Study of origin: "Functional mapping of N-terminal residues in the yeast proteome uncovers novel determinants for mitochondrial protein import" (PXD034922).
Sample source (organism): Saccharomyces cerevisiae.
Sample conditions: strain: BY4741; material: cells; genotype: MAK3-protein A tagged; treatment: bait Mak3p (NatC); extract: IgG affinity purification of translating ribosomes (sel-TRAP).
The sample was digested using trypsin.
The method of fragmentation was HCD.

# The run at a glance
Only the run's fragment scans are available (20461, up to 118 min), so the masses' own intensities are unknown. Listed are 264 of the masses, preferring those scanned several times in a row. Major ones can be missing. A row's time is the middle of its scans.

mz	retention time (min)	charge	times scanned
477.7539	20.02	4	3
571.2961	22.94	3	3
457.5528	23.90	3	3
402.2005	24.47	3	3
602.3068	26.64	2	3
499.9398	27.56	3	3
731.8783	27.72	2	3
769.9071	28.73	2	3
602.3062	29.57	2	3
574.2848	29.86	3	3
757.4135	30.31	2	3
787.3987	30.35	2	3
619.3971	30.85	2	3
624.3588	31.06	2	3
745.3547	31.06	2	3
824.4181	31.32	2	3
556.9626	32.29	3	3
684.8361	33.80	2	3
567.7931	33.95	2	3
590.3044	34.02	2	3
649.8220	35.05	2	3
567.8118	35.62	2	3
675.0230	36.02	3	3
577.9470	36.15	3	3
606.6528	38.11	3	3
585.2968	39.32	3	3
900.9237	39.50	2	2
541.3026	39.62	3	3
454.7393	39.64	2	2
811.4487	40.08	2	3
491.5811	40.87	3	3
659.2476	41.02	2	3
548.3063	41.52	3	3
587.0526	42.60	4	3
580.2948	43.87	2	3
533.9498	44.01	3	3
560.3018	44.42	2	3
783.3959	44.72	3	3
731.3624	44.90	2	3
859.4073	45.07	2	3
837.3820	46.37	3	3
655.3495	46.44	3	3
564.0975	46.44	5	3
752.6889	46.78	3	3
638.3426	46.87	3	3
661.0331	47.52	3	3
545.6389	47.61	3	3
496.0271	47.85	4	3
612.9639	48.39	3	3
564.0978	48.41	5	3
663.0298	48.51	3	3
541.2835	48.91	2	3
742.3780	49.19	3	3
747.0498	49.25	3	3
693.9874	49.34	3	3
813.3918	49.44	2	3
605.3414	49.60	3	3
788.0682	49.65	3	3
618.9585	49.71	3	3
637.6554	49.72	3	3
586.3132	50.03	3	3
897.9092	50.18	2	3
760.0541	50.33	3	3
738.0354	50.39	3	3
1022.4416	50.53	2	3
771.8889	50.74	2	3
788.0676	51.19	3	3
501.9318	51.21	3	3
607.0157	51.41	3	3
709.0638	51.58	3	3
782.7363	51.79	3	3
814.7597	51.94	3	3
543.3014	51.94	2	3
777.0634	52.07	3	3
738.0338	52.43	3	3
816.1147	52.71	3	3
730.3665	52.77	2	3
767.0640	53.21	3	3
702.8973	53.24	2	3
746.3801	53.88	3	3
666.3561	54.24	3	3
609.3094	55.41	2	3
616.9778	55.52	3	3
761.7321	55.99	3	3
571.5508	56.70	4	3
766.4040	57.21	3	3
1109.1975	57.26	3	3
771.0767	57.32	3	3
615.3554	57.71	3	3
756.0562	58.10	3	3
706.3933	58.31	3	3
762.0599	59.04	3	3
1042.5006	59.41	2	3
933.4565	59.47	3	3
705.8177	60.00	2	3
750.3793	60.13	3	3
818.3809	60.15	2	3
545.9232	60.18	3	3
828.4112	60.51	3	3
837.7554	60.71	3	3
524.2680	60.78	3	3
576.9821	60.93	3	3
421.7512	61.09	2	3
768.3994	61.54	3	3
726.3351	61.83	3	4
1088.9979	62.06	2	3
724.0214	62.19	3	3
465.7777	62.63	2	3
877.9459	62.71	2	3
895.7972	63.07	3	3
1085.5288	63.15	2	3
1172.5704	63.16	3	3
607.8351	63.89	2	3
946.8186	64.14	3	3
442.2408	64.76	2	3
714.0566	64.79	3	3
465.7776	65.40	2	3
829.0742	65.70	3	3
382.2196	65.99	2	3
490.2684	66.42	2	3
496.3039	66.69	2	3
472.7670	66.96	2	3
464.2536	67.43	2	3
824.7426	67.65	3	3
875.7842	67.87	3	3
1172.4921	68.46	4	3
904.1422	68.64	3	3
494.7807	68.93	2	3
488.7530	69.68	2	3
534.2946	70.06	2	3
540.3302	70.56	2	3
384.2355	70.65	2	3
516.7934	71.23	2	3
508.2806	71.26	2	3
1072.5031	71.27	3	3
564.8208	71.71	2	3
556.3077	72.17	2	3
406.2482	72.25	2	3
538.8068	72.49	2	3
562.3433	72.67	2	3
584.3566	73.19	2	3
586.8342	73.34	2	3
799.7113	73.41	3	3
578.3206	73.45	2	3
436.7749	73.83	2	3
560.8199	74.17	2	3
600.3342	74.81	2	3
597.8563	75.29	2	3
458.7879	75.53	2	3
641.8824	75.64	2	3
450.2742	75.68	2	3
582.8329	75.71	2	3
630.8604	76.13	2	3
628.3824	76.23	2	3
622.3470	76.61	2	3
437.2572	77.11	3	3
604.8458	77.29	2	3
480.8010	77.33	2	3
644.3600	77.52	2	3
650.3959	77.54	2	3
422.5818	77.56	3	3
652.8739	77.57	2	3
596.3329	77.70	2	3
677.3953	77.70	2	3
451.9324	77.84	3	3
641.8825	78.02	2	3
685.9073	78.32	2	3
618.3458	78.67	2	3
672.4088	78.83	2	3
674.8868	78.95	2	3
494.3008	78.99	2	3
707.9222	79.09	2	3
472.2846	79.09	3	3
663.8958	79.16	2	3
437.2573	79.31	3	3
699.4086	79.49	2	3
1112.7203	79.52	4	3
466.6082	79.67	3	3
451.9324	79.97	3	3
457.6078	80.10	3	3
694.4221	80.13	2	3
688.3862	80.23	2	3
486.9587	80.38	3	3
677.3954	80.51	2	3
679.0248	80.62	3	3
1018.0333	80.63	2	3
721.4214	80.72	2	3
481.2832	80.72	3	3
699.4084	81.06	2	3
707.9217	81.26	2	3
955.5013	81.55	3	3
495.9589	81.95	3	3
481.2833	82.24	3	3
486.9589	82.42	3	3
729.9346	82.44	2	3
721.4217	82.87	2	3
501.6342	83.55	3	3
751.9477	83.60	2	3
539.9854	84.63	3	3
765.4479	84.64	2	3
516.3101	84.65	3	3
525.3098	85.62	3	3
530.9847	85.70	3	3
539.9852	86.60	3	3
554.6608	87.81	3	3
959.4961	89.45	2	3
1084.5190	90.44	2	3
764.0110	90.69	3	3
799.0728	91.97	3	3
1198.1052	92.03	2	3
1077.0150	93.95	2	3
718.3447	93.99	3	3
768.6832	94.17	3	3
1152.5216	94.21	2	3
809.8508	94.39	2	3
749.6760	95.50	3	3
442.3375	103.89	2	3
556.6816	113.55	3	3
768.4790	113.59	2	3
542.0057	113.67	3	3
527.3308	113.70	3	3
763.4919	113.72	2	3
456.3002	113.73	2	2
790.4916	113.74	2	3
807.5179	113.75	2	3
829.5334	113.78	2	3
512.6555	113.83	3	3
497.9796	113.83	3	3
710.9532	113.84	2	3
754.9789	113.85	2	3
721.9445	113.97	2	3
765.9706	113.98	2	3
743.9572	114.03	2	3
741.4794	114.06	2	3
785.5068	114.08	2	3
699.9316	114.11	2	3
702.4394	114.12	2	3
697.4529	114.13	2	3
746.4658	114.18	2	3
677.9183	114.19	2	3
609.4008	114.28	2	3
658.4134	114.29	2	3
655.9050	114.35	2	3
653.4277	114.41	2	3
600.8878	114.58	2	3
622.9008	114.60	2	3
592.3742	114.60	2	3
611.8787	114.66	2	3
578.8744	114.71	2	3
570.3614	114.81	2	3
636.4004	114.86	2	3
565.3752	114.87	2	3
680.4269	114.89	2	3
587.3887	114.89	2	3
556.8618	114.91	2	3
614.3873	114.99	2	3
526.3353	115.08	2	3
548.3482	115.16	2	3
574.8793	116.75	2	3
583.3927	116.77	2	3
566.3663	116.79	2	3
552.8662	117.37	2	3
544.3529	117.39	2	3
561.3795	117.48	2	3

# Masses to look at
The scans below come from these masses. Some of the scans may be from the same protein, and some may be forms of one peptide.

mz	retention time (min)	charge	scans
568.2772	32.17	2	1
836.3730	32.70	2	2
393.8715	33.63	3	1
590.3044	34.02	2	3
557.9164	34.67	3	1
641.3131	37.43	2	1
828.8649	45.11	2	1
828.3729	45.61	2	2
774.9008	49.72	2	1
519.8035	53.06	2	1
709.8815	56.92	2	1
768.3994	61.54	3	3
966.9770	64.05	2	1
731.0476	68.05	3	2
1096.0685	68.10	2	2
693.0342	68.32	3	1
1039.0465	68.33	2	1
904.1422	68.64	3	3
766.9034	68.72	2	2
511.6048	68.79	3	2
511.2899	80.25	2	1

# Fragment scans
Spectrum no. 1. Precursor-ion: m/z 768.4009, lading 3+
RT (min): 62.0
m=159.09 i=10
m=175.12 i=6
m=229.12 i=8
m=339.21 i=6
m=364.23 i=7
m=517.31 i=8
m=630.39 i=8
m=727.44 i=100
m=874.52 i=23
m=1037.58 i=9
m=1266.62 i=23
ID: VELVHTTEGWNYFPIQTLR
Probability: 0.90
Labelled peaks:
727.44 y6
1266.62 b11
874.52 y7
159.09 imm. W
1037.58 y8
229.12 b2
630.39 y5
517.31 y4
364.23 y6^2+
175.12 y1

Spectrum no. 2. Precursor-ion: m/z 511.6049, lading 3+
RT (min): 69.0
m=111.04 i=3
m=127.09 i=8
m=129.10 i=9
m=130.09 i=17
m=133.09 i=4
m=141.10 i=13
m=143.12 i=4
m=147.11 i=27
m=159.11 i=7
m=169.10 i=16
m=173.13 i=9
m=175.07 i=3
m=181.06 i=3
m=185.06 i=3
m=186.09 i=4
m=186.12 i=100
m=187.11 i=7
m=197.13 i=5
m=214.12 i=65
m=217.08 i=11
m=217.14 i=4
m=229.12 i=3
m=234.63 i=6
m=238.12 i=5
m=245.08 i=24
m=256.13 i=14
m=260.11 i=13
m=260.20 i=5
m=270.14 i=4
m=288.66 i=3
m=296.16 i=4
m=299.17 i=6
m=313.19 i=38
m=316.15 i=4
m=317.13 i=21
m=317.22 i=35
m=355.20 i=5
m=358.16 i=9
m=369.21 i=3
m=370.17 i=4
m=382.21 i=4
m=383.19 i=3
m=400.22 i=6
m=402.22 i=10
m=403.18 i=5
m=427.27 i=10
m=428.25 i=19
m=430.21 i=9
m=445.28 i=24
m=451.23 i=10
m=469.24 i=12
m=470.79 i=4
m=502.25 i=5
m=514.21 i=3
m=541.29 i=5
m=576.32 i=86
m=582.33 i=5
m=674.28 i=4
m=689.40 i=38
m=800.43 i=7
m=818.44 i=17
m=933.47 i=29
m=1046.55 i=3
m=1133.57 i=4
ID: NVVSSIDEIMQGIK
Probability: 0.99
Labelled peaks:
186.12 a2
576.32 y5
214.12 b2
689.40 y6
313.19 b3
317.22 y3
933.47 y8
147.11 y1
245.08 int DE
445.28 y4
317.13 int MQG
428.25 y4-17
130.09 y1-17
818.44 y7
169.10 int VS-18
260.11 int MQ
469.24 b5-18
217.08 int DE-28
427.27 y4-18
430.21 int IMQG
358.16 int IDE
129.10 y1-18
800.43 y7-18
159.11 y3^2+
187.11 int VS
299.17 int QGI
400.22 b4
260.20 y2
582.33 b6-18
382.21 b4-18
316.15 int SID
186.09 int QG
296.16 b3-17
288.66 y5^2+
175.07 int SS
229.12 int ID
1046.55 y9
383.19 b4-17

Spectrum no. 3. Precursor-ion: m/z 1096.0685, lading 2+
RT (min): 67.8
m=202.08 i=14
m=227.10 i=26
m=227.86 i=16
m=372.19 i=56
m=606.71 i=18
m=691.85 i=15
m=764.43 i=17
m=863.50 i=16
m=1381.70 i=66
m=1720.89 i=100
ID: NSIGVPELPEYEVFQQTLK
Probability: 0.90
Labelled peaks:
1720.89 y14
1381.70 y11
372.19 b4
227.10 int PE
764.43 y6
863.50 y7
202.08 b2

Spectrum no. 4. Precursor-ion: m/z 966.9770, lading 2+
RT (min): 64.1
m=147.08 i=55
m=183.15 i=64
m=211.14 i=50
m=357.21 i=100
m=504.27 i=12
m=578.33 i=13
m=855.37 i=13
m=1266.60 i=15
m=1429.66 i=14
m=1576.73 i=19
Compared with scan 1, the neutral mass is about 370.24 Da lighter. Shared peaks include scan 1's b11. Shifted by that mass: that scan's y6 to 357.21 (y3 here), y7 to 504.27 (y4 here).
ID: VELVHTTEGWNYFPIQ
Probability: 0.90
Labelled peaks:
357.21 y3
183.15 int PI-28
147.08 y1
211.14 int PI
1576.73 b13
1266.60 b11
1429.66 b12
578.33 b5
504.27 y4

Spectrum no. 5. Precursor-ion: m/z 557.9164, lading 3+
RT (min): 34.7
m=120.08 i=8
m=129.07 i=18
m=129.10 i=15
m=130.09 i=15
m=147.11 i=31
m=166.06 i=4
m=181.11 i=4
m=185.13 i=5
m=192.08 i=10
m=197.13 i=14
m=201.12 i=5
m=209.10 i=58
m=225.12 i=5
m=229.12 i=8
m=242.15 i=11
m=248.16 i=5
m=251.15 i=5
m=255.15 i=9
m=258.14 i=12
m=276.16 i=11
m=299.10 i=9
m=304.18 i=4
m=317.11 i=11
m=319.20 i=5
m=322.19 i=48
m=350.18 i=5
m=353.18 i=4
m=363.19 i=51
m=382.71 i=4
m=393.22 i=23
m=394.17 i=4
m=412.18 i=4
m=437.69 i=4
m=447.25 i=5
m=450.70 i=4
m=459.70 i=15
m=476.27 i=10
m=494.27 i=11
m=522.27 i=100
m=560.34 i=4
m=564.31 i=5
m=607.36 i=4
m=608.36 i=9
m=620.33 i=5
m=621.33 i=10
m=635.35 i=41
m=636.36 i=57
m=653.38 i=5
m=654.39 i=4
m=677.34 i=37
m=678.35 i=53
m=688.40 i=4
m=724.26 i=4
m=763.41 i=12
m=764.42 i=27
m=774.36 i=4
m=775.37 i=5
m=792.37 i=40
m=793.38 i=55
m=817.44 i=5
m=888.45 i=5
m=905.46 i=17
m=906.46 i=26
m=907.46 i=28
ID: FAM[Oxidation]DNEMEQLQATK
Probability: 0.75
Lower-ranked matches: FAMDNEM[Oxidation]EQLQATK [0.10]
Labelled peaks (top candidate):
147.11 y1
130.09 y1-17
129.10 y1-18
120.08 imm. F
447.25 y4
248.16 y2
319.20 y3
817.44 y7
724.26 b6
560.34 y5
688.40 y6

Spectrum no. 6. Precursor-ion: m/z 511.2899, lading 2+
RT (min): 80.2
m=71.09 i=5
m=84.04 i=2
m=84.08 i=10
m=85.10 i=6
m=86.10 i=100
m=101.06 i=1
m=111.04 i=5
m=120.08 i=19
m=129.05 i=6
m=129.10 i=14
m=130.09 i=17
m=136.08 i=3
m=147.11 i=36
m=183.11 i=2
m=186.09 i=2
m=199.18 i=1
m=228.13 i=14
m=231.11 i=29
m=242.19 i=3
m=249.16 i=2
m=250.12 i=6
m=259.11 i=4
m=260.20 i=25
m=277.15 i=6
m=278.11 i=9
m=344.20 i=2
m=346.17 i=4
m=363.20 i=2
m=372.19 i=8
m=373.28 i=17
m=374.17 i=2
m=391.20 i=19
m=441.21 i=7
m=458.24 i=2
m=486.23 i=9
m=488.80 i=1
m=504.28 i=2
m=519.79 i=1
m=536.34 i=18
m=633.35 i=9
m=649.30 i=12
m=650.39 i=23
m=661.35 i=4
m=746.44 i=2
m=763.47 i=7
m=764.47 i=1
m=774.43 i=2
ID: [Gln->pyro-Glu]-QFLNYLLK
Probability: 0.99
Labelled peaks:
86.10 imm. L/I
147.11 y1
231.11 a2
260.20 y2
650.39 y5
391.20 int LNY
120.08 imm. F
536.34 y4
373.28 y3
130.09 y1-17
228.13 int LN
129.10 y1-18
649.30 b5
84.08 imm. K-17
278.11 int NY
486.23 b4
633.35 y5-17
372.19 b3
763.47 y6
250.12 int NY-28
277.15 int YL
259.11 b2
242.19 y2-18
136.08 imm. Y
84.04 a1
344.20 a3
249.16 int YL-28
458.24 a4
746.44 y6-17
504.28 int LNYL

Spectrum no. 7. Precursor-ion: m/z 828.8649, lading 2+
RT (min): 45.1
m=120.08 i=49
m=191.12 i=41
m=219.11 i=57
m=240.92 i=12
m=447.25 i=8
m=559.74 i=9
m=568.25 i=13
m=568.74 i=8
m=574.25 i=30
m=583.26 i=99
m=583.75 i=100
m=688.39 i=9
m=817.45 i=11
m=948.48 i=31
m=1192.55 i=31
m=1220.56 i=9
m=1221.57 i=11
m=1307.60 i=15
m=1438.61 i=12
ID: FAMDN[Deamidated]EMEQLQATK
Probability: 0.95
Labelled peaks:
219.11 b2
120.08 imm. F
191.12 a2
948.48 y8
1192.55 y10
1307.60 y11
1438.61 y12
817.45 y7
688.39 y6
447.25 y4

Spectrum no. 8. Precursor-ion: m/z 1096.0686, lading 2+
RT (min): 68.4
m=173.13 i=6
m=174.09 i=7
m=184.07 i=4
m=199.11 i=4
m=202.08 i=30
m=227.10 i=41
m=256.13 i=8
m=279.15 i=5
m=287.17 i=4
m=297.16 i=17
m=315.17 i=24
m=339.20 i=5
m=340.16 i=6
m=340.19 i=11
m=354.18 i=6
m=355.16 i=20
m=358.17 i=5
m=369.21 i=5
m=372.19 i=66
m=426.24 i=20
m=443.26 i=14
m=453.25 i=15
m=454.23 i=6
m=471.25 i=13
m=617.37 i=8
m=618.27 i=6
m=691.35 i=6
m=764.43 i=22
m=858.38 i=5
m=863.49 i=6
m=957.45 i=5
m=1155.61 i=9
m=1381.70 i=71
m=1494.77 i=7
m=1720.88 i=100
Same precursor as scan 3. Recurring here: that scan's b2, b4, y6, y7, y11 and y14.
ID: NSIGVPELPEYEVFQQTLK
Probability: 0.99
Labelled peaks:
1720.88 y14
1381.70 y11
372.19 b4
227.10 int PE
202.08 b2
315.17 b3
764.43 y6
355.16 b4-17
297.16 b3-18
453.25 b5-18
443.26 a5
471.25 b5
1155.61 y9
617.37 y5
1494.77 y12
174.09 a2
354.18 b4-18
691.35 y11^2+
454.23 b5-17
863.49 y7
358.17 int QQT
199.11 int PE-28
287.17 a3
184.07 b2-18

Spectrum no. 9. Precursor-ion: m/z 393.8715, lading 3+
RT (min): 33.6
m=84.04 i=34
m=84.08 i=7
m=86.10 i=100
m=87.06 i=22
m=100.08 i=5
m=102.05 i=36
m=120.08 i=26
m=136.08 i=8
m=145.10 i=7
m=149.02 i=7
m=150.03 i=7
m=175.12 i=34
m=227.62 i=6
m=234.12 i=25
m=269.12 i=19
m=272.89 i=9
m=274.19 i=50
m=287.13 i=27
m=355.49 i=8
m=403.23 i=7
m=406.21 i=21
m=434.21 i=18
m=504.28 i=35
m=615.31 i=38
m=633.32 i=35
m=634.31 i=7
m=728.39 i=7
ID: ATNFIETEVR
Probability: 0.99
Labelled peaks:
86.10 imm. L/I
274.19 y2
615.31 y5-18
102.05 imm. E
633.32 y5
504.28 y4
175.12 y1
84.04 imm. E-18
287.13 b3
120.08 imm. F
87.06 imm. N
406.21 a4
269.12 b3-18
434.21 b4
403.23 y3
728.39 y6-18
145.10 a2

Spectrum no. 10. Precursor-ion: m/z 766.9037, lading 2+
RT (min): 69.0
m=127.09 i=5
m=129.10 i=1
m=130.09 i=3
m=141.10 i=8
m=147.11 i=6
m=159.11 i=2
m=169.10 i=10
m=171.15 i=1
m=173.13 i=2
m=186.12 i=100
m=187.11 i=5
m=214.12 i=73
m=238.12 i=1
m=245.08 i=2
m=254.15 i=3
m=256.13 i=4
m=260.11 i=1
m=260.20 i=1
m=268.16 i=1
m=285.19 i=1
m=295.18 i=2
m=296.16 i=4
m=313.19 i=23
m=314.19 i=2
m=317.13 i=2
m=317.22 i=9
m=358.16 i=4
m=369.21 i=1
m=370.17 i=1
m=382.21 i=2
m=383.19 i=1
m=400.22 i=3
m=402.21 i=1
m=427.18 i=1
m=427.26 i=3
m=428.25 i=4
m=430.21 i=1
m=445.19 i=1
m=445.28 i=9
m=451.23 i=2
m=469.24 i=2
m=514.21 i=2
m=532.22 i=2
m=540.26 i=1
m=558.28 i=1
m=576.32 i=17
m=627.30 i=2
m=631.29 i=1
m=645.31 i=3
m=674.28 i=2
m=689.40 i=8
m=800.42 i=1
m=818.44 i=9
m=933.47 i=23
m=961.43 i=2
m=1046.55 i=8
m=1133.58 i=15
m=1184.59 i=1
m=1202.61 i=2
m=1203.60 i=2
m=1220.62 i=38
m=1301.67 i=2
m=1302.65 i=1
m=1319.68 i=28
Same neutral mass as scan 2, in a different charge state and at about the same time. The peaks in common include scan 2's y2, y3, y4, y5, y6, y7, y8 and y9.
ID: NVVSSIDEIMQGIK
Probability: 0.99
Labelled peaks:
186.12 a2
214.12 b2
1220.62 y11
1319.68 y12
933.47 y8
313.19 b3
576.32 y5
1133.58 y10
169.10 int VS-18
445.28 y4
818.44 y7
317.22 y3
1046.55 y9
689.40 y6
147.11 y1
187.11 int VS
428.25 y4-17
358.16 int IDE
296.16 b3-17
130.09 y1-17
427.26 y4-18
400.22 b4
295.18 b3-18
245.08 int DE
469.24 b5-18
159.11 int VS-28
317.13 int MQG
1203.60 y11-18 M+1
1202.61 y11-18
382.21 b4-18
1301.67 y12-18
129.10 y1-18
1302.65 y12-17
285.19 a3
260.11 int MQ
430.21 int IMQG
445.19 int SIDE
383.19 b4-17
260.20 y2

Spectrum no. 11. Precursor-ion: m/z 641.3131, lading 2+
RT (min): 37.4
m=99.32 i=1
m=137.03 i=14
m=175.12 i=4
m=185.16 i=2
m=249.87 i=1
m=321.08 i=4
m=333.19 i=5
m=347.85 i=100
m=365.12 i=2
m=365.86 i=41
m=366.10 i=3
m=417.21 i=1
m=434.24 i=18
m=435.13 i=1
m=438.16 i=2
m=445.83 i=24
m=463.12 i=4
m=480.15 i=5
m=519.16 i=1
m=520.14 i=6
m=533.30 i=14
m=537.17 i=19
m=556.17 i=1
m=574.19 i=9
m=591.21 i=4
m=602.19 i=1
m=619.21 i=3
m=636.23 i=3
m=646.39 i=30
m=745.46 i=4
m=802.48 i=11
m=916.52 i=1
ID: GGDNNGVLVTGTR, carrying a sodium ion in place of a proton (+21.982 Da) at an undetermined site
Probability: 0.90
Labelled peaks:
646.39 y6
537.17 b6
434.24 y4
533.30 y5
802.48 y8
520.14 b6-17
333.19 y3
480.15 b5
175.12 y1
745.46 y7
463.12 b5-17
636.23 b7
366.10 b4
619.21 b7-17
916.52 y9
417.21 y4-17

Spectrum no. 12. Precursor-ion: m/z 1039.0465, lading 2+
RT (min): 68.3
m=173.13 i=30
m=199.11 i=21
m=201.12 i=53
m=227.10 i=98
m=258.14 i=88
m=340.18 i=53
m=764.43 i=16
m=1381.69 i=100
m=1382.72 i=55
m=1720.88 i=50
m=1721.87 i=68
Relative to scan 3, the neutral mass is about 114.04 Da lighter. Shared peaks include that scan's y6, y11 and y14. Moved by the same mass: that scan's b4 to 258.14 (b3 here).
ID: SIGVPELPEYEVFQQTLK
Probability: 0.90
Labelled peaks:
1381.69 y11
227.10 int PE
258.14 b3
1721.87 y14 M+1
201.12 b2
340.18 int PEL
1720.88 y14
173.13 a2
199.11 int PE-28
764.43 y6

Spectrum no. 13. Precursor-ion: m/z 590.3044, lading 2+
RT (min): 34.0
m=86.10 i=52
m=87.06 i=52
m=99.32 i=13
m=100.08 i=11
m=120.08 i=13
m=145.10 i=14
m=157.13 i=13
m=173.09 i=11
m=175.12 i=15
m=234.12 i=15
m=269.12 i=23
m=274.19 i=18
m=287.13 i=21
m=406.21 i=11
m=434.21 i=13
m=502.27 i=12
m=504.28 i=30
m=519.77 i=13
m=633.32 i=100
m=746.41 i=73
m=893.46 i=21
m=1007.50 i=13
Same neutral mass as scan 9, at another charge and at about the same time. Recurring here: scan 9's b3, b4, y1, y2, y4 and y5.
ID: ATNFIETEVR
Probability: 0.99
Labelled peaks:
633.32 y5
746.41 y6
87.06 imm. N
86.10 imm. L/I
504.28 y4
269.12 b3-18
893.46 y7
287.13 b3
274.19 y2
175.12 y1
145.10 a2
120.08 imm. F
1007.50 y8
434.21 b4
173.09 b2

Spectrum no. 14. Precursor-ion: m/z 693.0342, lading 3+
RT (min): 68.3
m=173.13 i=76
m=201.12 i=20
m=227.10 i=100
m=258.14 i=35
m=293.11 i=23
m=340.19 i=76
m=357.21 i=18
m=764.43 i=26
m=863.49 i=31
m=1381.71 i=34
Same neutral mass as scan 12, in a different charge state and at about the same time. Recurring here: scan 12's b2, b3, y6 and y11.
ID: SIGVPELPEYEVFQQTLK
Probability: 0.90
Labelled peaks:
227.10 int PE
173.13 a2
340.19 int PEL
258.14 b3
1381.71 y11
863.49 y7
764.43 y6
293.11 int EY
201.12 b2
357.21 b4

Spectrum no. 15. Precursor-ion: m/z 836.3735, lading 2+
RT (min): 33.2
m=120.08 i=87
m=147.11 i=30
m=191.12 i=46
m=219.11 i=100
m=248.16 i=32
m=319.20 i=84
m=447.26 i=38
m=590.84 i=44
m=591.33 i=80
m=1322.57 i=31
ID: FAMDNEM[Oxidation]EQLQATK
Probability: 0.85
Lower-ranked matches: other [0.15]
Labelled peaks:
219.11 b2
120.08 imm. F
319.20 y3
191.12 a2
447.26 y4
248.16 y2
147.11 y1

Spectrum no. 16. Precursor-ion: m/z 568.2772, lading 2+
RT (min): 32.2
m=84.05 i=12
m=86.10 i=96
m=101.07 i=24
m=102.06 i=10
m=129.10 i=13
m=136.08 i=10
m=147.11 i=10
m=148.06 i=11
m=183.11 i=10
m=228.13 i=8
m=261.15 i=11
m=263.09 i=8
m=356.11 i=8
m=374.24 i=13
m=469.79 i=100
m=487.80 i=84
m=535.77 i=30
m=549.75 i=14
ID: none found

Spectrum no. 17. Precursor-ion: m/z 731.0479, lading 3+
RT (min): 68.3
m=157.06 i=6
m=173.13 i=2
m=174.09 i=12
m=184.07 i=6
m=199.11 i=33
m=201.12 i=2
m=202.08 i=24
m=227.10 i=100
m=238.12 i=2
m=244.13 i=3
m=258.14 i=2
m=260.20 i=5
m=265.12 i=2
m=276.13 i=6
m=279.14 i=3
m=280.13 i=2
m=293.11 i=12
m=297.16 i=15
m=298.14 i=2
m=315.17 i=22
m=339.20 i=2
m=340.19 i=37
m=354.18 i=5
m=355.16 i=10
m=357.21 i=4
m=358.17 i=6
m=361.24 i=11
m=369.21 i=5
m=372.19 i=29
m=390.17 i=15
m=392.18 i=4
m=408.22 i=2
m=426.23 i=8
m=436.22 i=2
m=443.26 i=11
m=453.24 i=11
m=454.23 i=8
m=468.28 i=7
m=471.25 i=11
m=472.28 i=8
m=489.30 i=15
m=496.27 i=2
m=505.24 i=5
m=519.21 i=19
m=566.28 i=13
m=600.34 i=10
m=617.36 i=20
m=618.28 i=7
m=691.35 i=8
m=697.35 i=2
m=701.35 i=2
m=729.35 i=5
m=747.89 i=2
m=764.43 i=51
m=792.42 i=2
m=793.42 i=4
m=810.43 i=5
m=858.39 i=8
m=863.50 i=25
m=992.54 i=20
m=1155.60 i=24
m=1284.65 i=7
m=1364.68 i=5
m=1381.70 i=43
The same neutral mass as scan 3, at another charge and at about the same time. Recurring here: scan 3's b2, b4, y6, y7 and y11.
ID: NSIGVPELPEYEVFQQTLK
Probability: 0.99
Labelled peaks:
227.10 int PE
764.43 y6
1381.70 y11
340.19 int PEL
199.11 int PE-28
372.19 b4
863.50 y7
1155.60 y9
202.08 b2
315.17 b3
617.36 y5
992.54 y8
519.21 int PEYE
390.17 int PEY
297.16 b3-18
489.30 y4
566.28 int PELPE
293.11 int EY
174.09 a2
361.24 y3
453.24 b5-18
355.16 b4-17
600.34 y5-17
454.23 b5-17
691.35 y11^2+
472.28 y4-17
618.28 int PEYEV
1284.65 y10
276.13 int FQ
184.07 b2-18
358.17 int QQT
505.24 int FQQT
810.43 b8
729.35 int PELPEY
354.18 b4-18
260.20 y2
1364.68 y11-17
392.18 int YEV
357.21 int SIGV
258.14 int SIG
265.12 int EY-28
173.13 int SI-28
298.14 b3-17
697.35 b7
747.89 y12^2+
792.42 b8-18
201.12 int SI

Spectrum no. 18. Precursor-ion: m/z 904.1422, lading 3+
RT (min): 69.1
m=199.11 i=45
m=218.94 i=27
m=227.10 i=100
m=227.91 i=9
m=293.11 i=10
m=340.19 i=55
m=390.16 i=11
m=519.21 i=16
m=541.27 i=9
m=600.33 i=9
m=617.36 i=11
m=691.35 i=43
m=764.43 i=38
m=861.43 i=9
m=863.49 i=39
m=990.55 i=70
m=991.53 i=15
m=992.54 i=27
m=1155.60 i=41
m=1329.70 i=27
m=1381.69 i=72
Against scan 8, this peptide measures about 519.28 Da heavier. The peaks in common include that scan's y5, y6, y7, y9, y11 and y11^2+. Shifted by that mass: scan 8's b5 to 990.55 (b9 here).
ID: FKPFNSIGVPELPEYEVFQQTLK
Probability: 0.90
Labelled peaks:
227.10 int PE
1381.69 y11
990.55 b9
340.19 int PEL
199.11 int PE-28
691.35 y11^2+
1155.60 y9
863.49 y7
764.43 y6
992.54 y8
1329.70 b12
519.21 int PEYE
390.16 int PEY
617.36 y5
293.11 int EY
600.33 y5-17

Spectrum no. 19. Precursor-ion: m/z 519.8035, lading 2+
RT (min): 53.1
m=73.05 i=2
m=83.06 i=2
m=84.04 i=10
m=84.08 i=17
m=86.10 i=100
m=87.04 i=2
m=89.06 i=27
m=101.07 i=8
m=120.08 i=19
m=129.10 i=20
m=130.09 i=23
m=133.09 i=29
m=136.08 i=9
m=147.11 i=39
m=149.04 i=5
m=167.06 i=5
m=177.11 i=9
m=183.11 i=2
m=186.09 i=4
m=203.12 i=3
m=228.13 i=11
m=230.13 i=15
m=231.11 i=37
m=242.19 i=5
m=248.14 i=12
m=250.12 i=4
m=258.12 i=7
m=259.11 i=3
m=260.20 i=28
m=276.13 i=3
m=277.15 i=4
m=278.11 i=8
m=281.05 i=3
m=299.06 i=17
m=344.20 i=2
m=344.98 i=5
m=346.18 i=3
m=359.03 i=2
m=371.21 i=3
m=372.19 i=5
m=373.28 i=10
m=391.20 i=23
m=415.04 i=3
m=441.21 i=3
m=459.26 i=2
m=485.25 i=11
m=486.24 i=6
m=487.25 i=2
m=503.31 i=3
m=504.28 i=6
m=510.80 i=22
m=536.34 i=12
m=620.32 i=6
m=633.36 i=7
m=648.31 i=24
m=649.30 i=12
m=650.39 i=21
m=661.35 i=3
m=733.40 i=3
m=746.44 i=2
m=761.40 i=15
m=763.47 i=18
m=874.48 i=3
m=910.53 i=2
Relative to scan 6, this peptide measures about 17.03 Da heavier. Shared peaks include scan 6's y1, y2, y3, y4, y5 and y6. Shifted by that mass: scan 6's b2 to 276.13.
ID: QFLNYLLK
Probability: 0.99
Labelled peaks:
86.10 imm. L/I
147.11 y1
260.20 y2
648.31 b5-18
130.09 y1-17
391.20 int LNY
510.80 prec-18^2+
650.39 y5
129.10 y1-18
120.08 imm. F
763.47 y6
84.08 imm. K-17
761.40 b6-18
248.14 a2
536.34 y4
649.30 b5-17
485.25 b4-18
228.13 int LN
373.28 y3
84.04 imm. Q-17
136.08 imm. Y
278.11 int NY
101.07 a1
258.12 b2-18
633.36 y5-17
504.28 int LNYL
486.24 b4-17
372.19 b3-17
242.19 y2-18
277.15 int YL
250.12 int NY-28
276.13 b2
259.11 b2-17
371.21 b3-18
874.48 b7-18
746.44 y6-17

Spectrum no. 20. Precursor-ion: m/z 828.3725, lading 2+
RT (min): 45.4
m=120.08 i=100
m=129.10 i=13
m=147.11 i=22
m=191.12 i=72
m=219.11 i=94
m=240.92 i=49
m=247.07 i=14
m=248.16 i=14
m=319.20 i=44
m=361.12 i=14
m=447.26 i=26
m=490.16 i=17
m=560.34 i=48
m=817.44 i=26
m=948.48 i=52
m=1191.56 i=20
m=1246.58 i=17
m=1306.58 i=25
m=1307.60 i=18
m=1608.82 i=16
Relative to scan 7, this peptide measures about 0.98 Da lighter. The peaks in common include scan 7's b2, y4, y7 and y8. Moved by the same mass: that scan's y10 to 1191.56.
ID: FAMDNEMEQLQATK
Probability: 0.99
Labelled peaks:
120.08 imm. F
219.11 b2
191.12 a2
948.48 y8
560.34 y5
319.20 y3
817.44 y7
447.26 y4
1306.58 y11
147.11 y1
1191.56 y10
490.16 int MDNE
361.12 int MDN
247.07 int MD
248.16 y2
129.10 y1-18

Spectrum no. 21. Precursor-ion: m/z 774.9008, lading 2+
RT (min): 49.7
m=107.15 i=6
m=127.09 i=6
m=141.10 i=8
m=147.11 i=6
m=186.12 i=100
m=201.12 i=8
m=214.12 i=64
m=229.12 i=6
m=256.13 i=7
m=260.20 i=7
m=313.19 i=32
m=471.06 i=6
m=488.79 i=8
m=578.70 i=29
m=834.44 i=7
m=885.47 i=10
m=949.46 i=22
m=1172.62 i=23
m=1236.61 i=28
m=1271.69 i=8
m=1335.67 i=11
Compared with scan 2, the neutral mass is about 15.99 Da heavier. The peaks in common include scan 2's b2, b3, y1 and y2. Shifted by that mass: that scan's y7 to 834.44, y8 to 949.46.
ID: NVVSSIDEIM[Oxidation]QGIK
Probability: 0.90
Labelled peaks:
186.12 a2
214.12 b2
313.19 b3
1236.61 y11
949.46 y8
1335.67 y12
201.12 int SI
834.44 y7
260.20 y2
229.12 int ID
147.11 y1

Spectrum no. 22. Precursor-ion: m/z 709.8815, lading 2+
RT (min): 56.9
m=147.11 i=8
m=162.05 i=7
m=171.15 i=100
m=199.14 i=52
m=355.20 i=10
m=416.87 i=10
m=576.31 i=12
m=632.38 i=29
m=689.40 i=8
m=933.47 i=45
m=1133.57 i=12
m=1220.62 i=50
Compared with scan 10, this peptide measures about 114.04 Da lighter. The peaks in common include scan 10's y1, y5, y6, y8, y10 and y11. Moved by the same mass: scan 10's b3 to 199.14 (b2 here).
ID: VVSSIDEIMQGIK
Probability: 0.99
Labelled peaks:
171.15 a2
199.14 b2
1220.62 y11
933.47 y8
1133.57 y10
576.31 y5
355.20 b4-18
689.40 y6
147.11 y1

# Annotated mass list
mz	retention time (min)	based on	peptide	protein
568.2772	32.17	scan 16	not assigned	-
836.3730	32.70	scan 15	FAMDNEM[Oxidation]EQLQATK	MAK10
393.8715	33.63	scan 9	ATNFIETEVR	MAK10
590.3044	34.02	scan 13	ATNFIETEVR	MAK10
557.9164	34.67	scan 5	FAM[Oxidation]DNEMEQLQATK (site uncertain)	MAK10
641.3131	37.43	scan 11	GGDNNGVLVTGTR plus a sodium ion in place of a proton (+21.982 Da), site not determined	MAK10
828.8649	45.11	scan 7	FAMDN[Deamidated]EMEQLQATK	MAK10
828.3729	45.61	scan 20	FAMDNEMEQLQATK	MAK10
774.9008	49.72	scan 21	NVVSSIDEIM[Oxidation]QGIK	MAK10
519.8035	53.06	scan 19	QFLNYLLK	MAK10
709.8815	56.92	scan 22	VVSSIDEIMQGIK	MAK10
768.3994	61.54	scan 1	VELVHTTEGWNYFPIQTLR	MAK10
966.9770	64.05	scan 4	VELVHTTEGWNYFPIQ	MAK10
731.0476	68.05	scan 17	NSIGVPELPEYEVFQQTLK	MAK10
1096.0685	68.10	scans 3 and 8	NSIGVPELPEYEVFQQTLK	MAK10
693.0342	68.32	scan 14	SIGVPELPEYEVFQQTLK	MAK10
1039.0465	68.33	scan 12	SIGVPELPEYEVFQQTLK	MAK10
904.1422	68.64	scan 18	FKPFNSIGVPELPEYEVFQQTLK	MAK10
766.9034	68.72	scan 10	NVVSSIDEIMQGIK	MAK10
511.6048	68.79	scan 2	NVVSSIDEIMQGIK	MAK10
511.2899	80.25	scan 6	[Gln->pyro-Glu]-QFLNYLLK	MAK10

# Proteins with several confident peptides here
- Scans 1, 2, 3, 4, 5, 6, 7, 8, 9, 10, 11, 12, 13, 14, 15, 17, 18, 19, 20, 21 and 22: 11 peptides of N-alpha-acetyltransferase 35, NatC auxiliary subunit (MAK10, Q02197). These scans cover residues 520-541, 587-609, 627-663 and 708-726 of its 733 residues.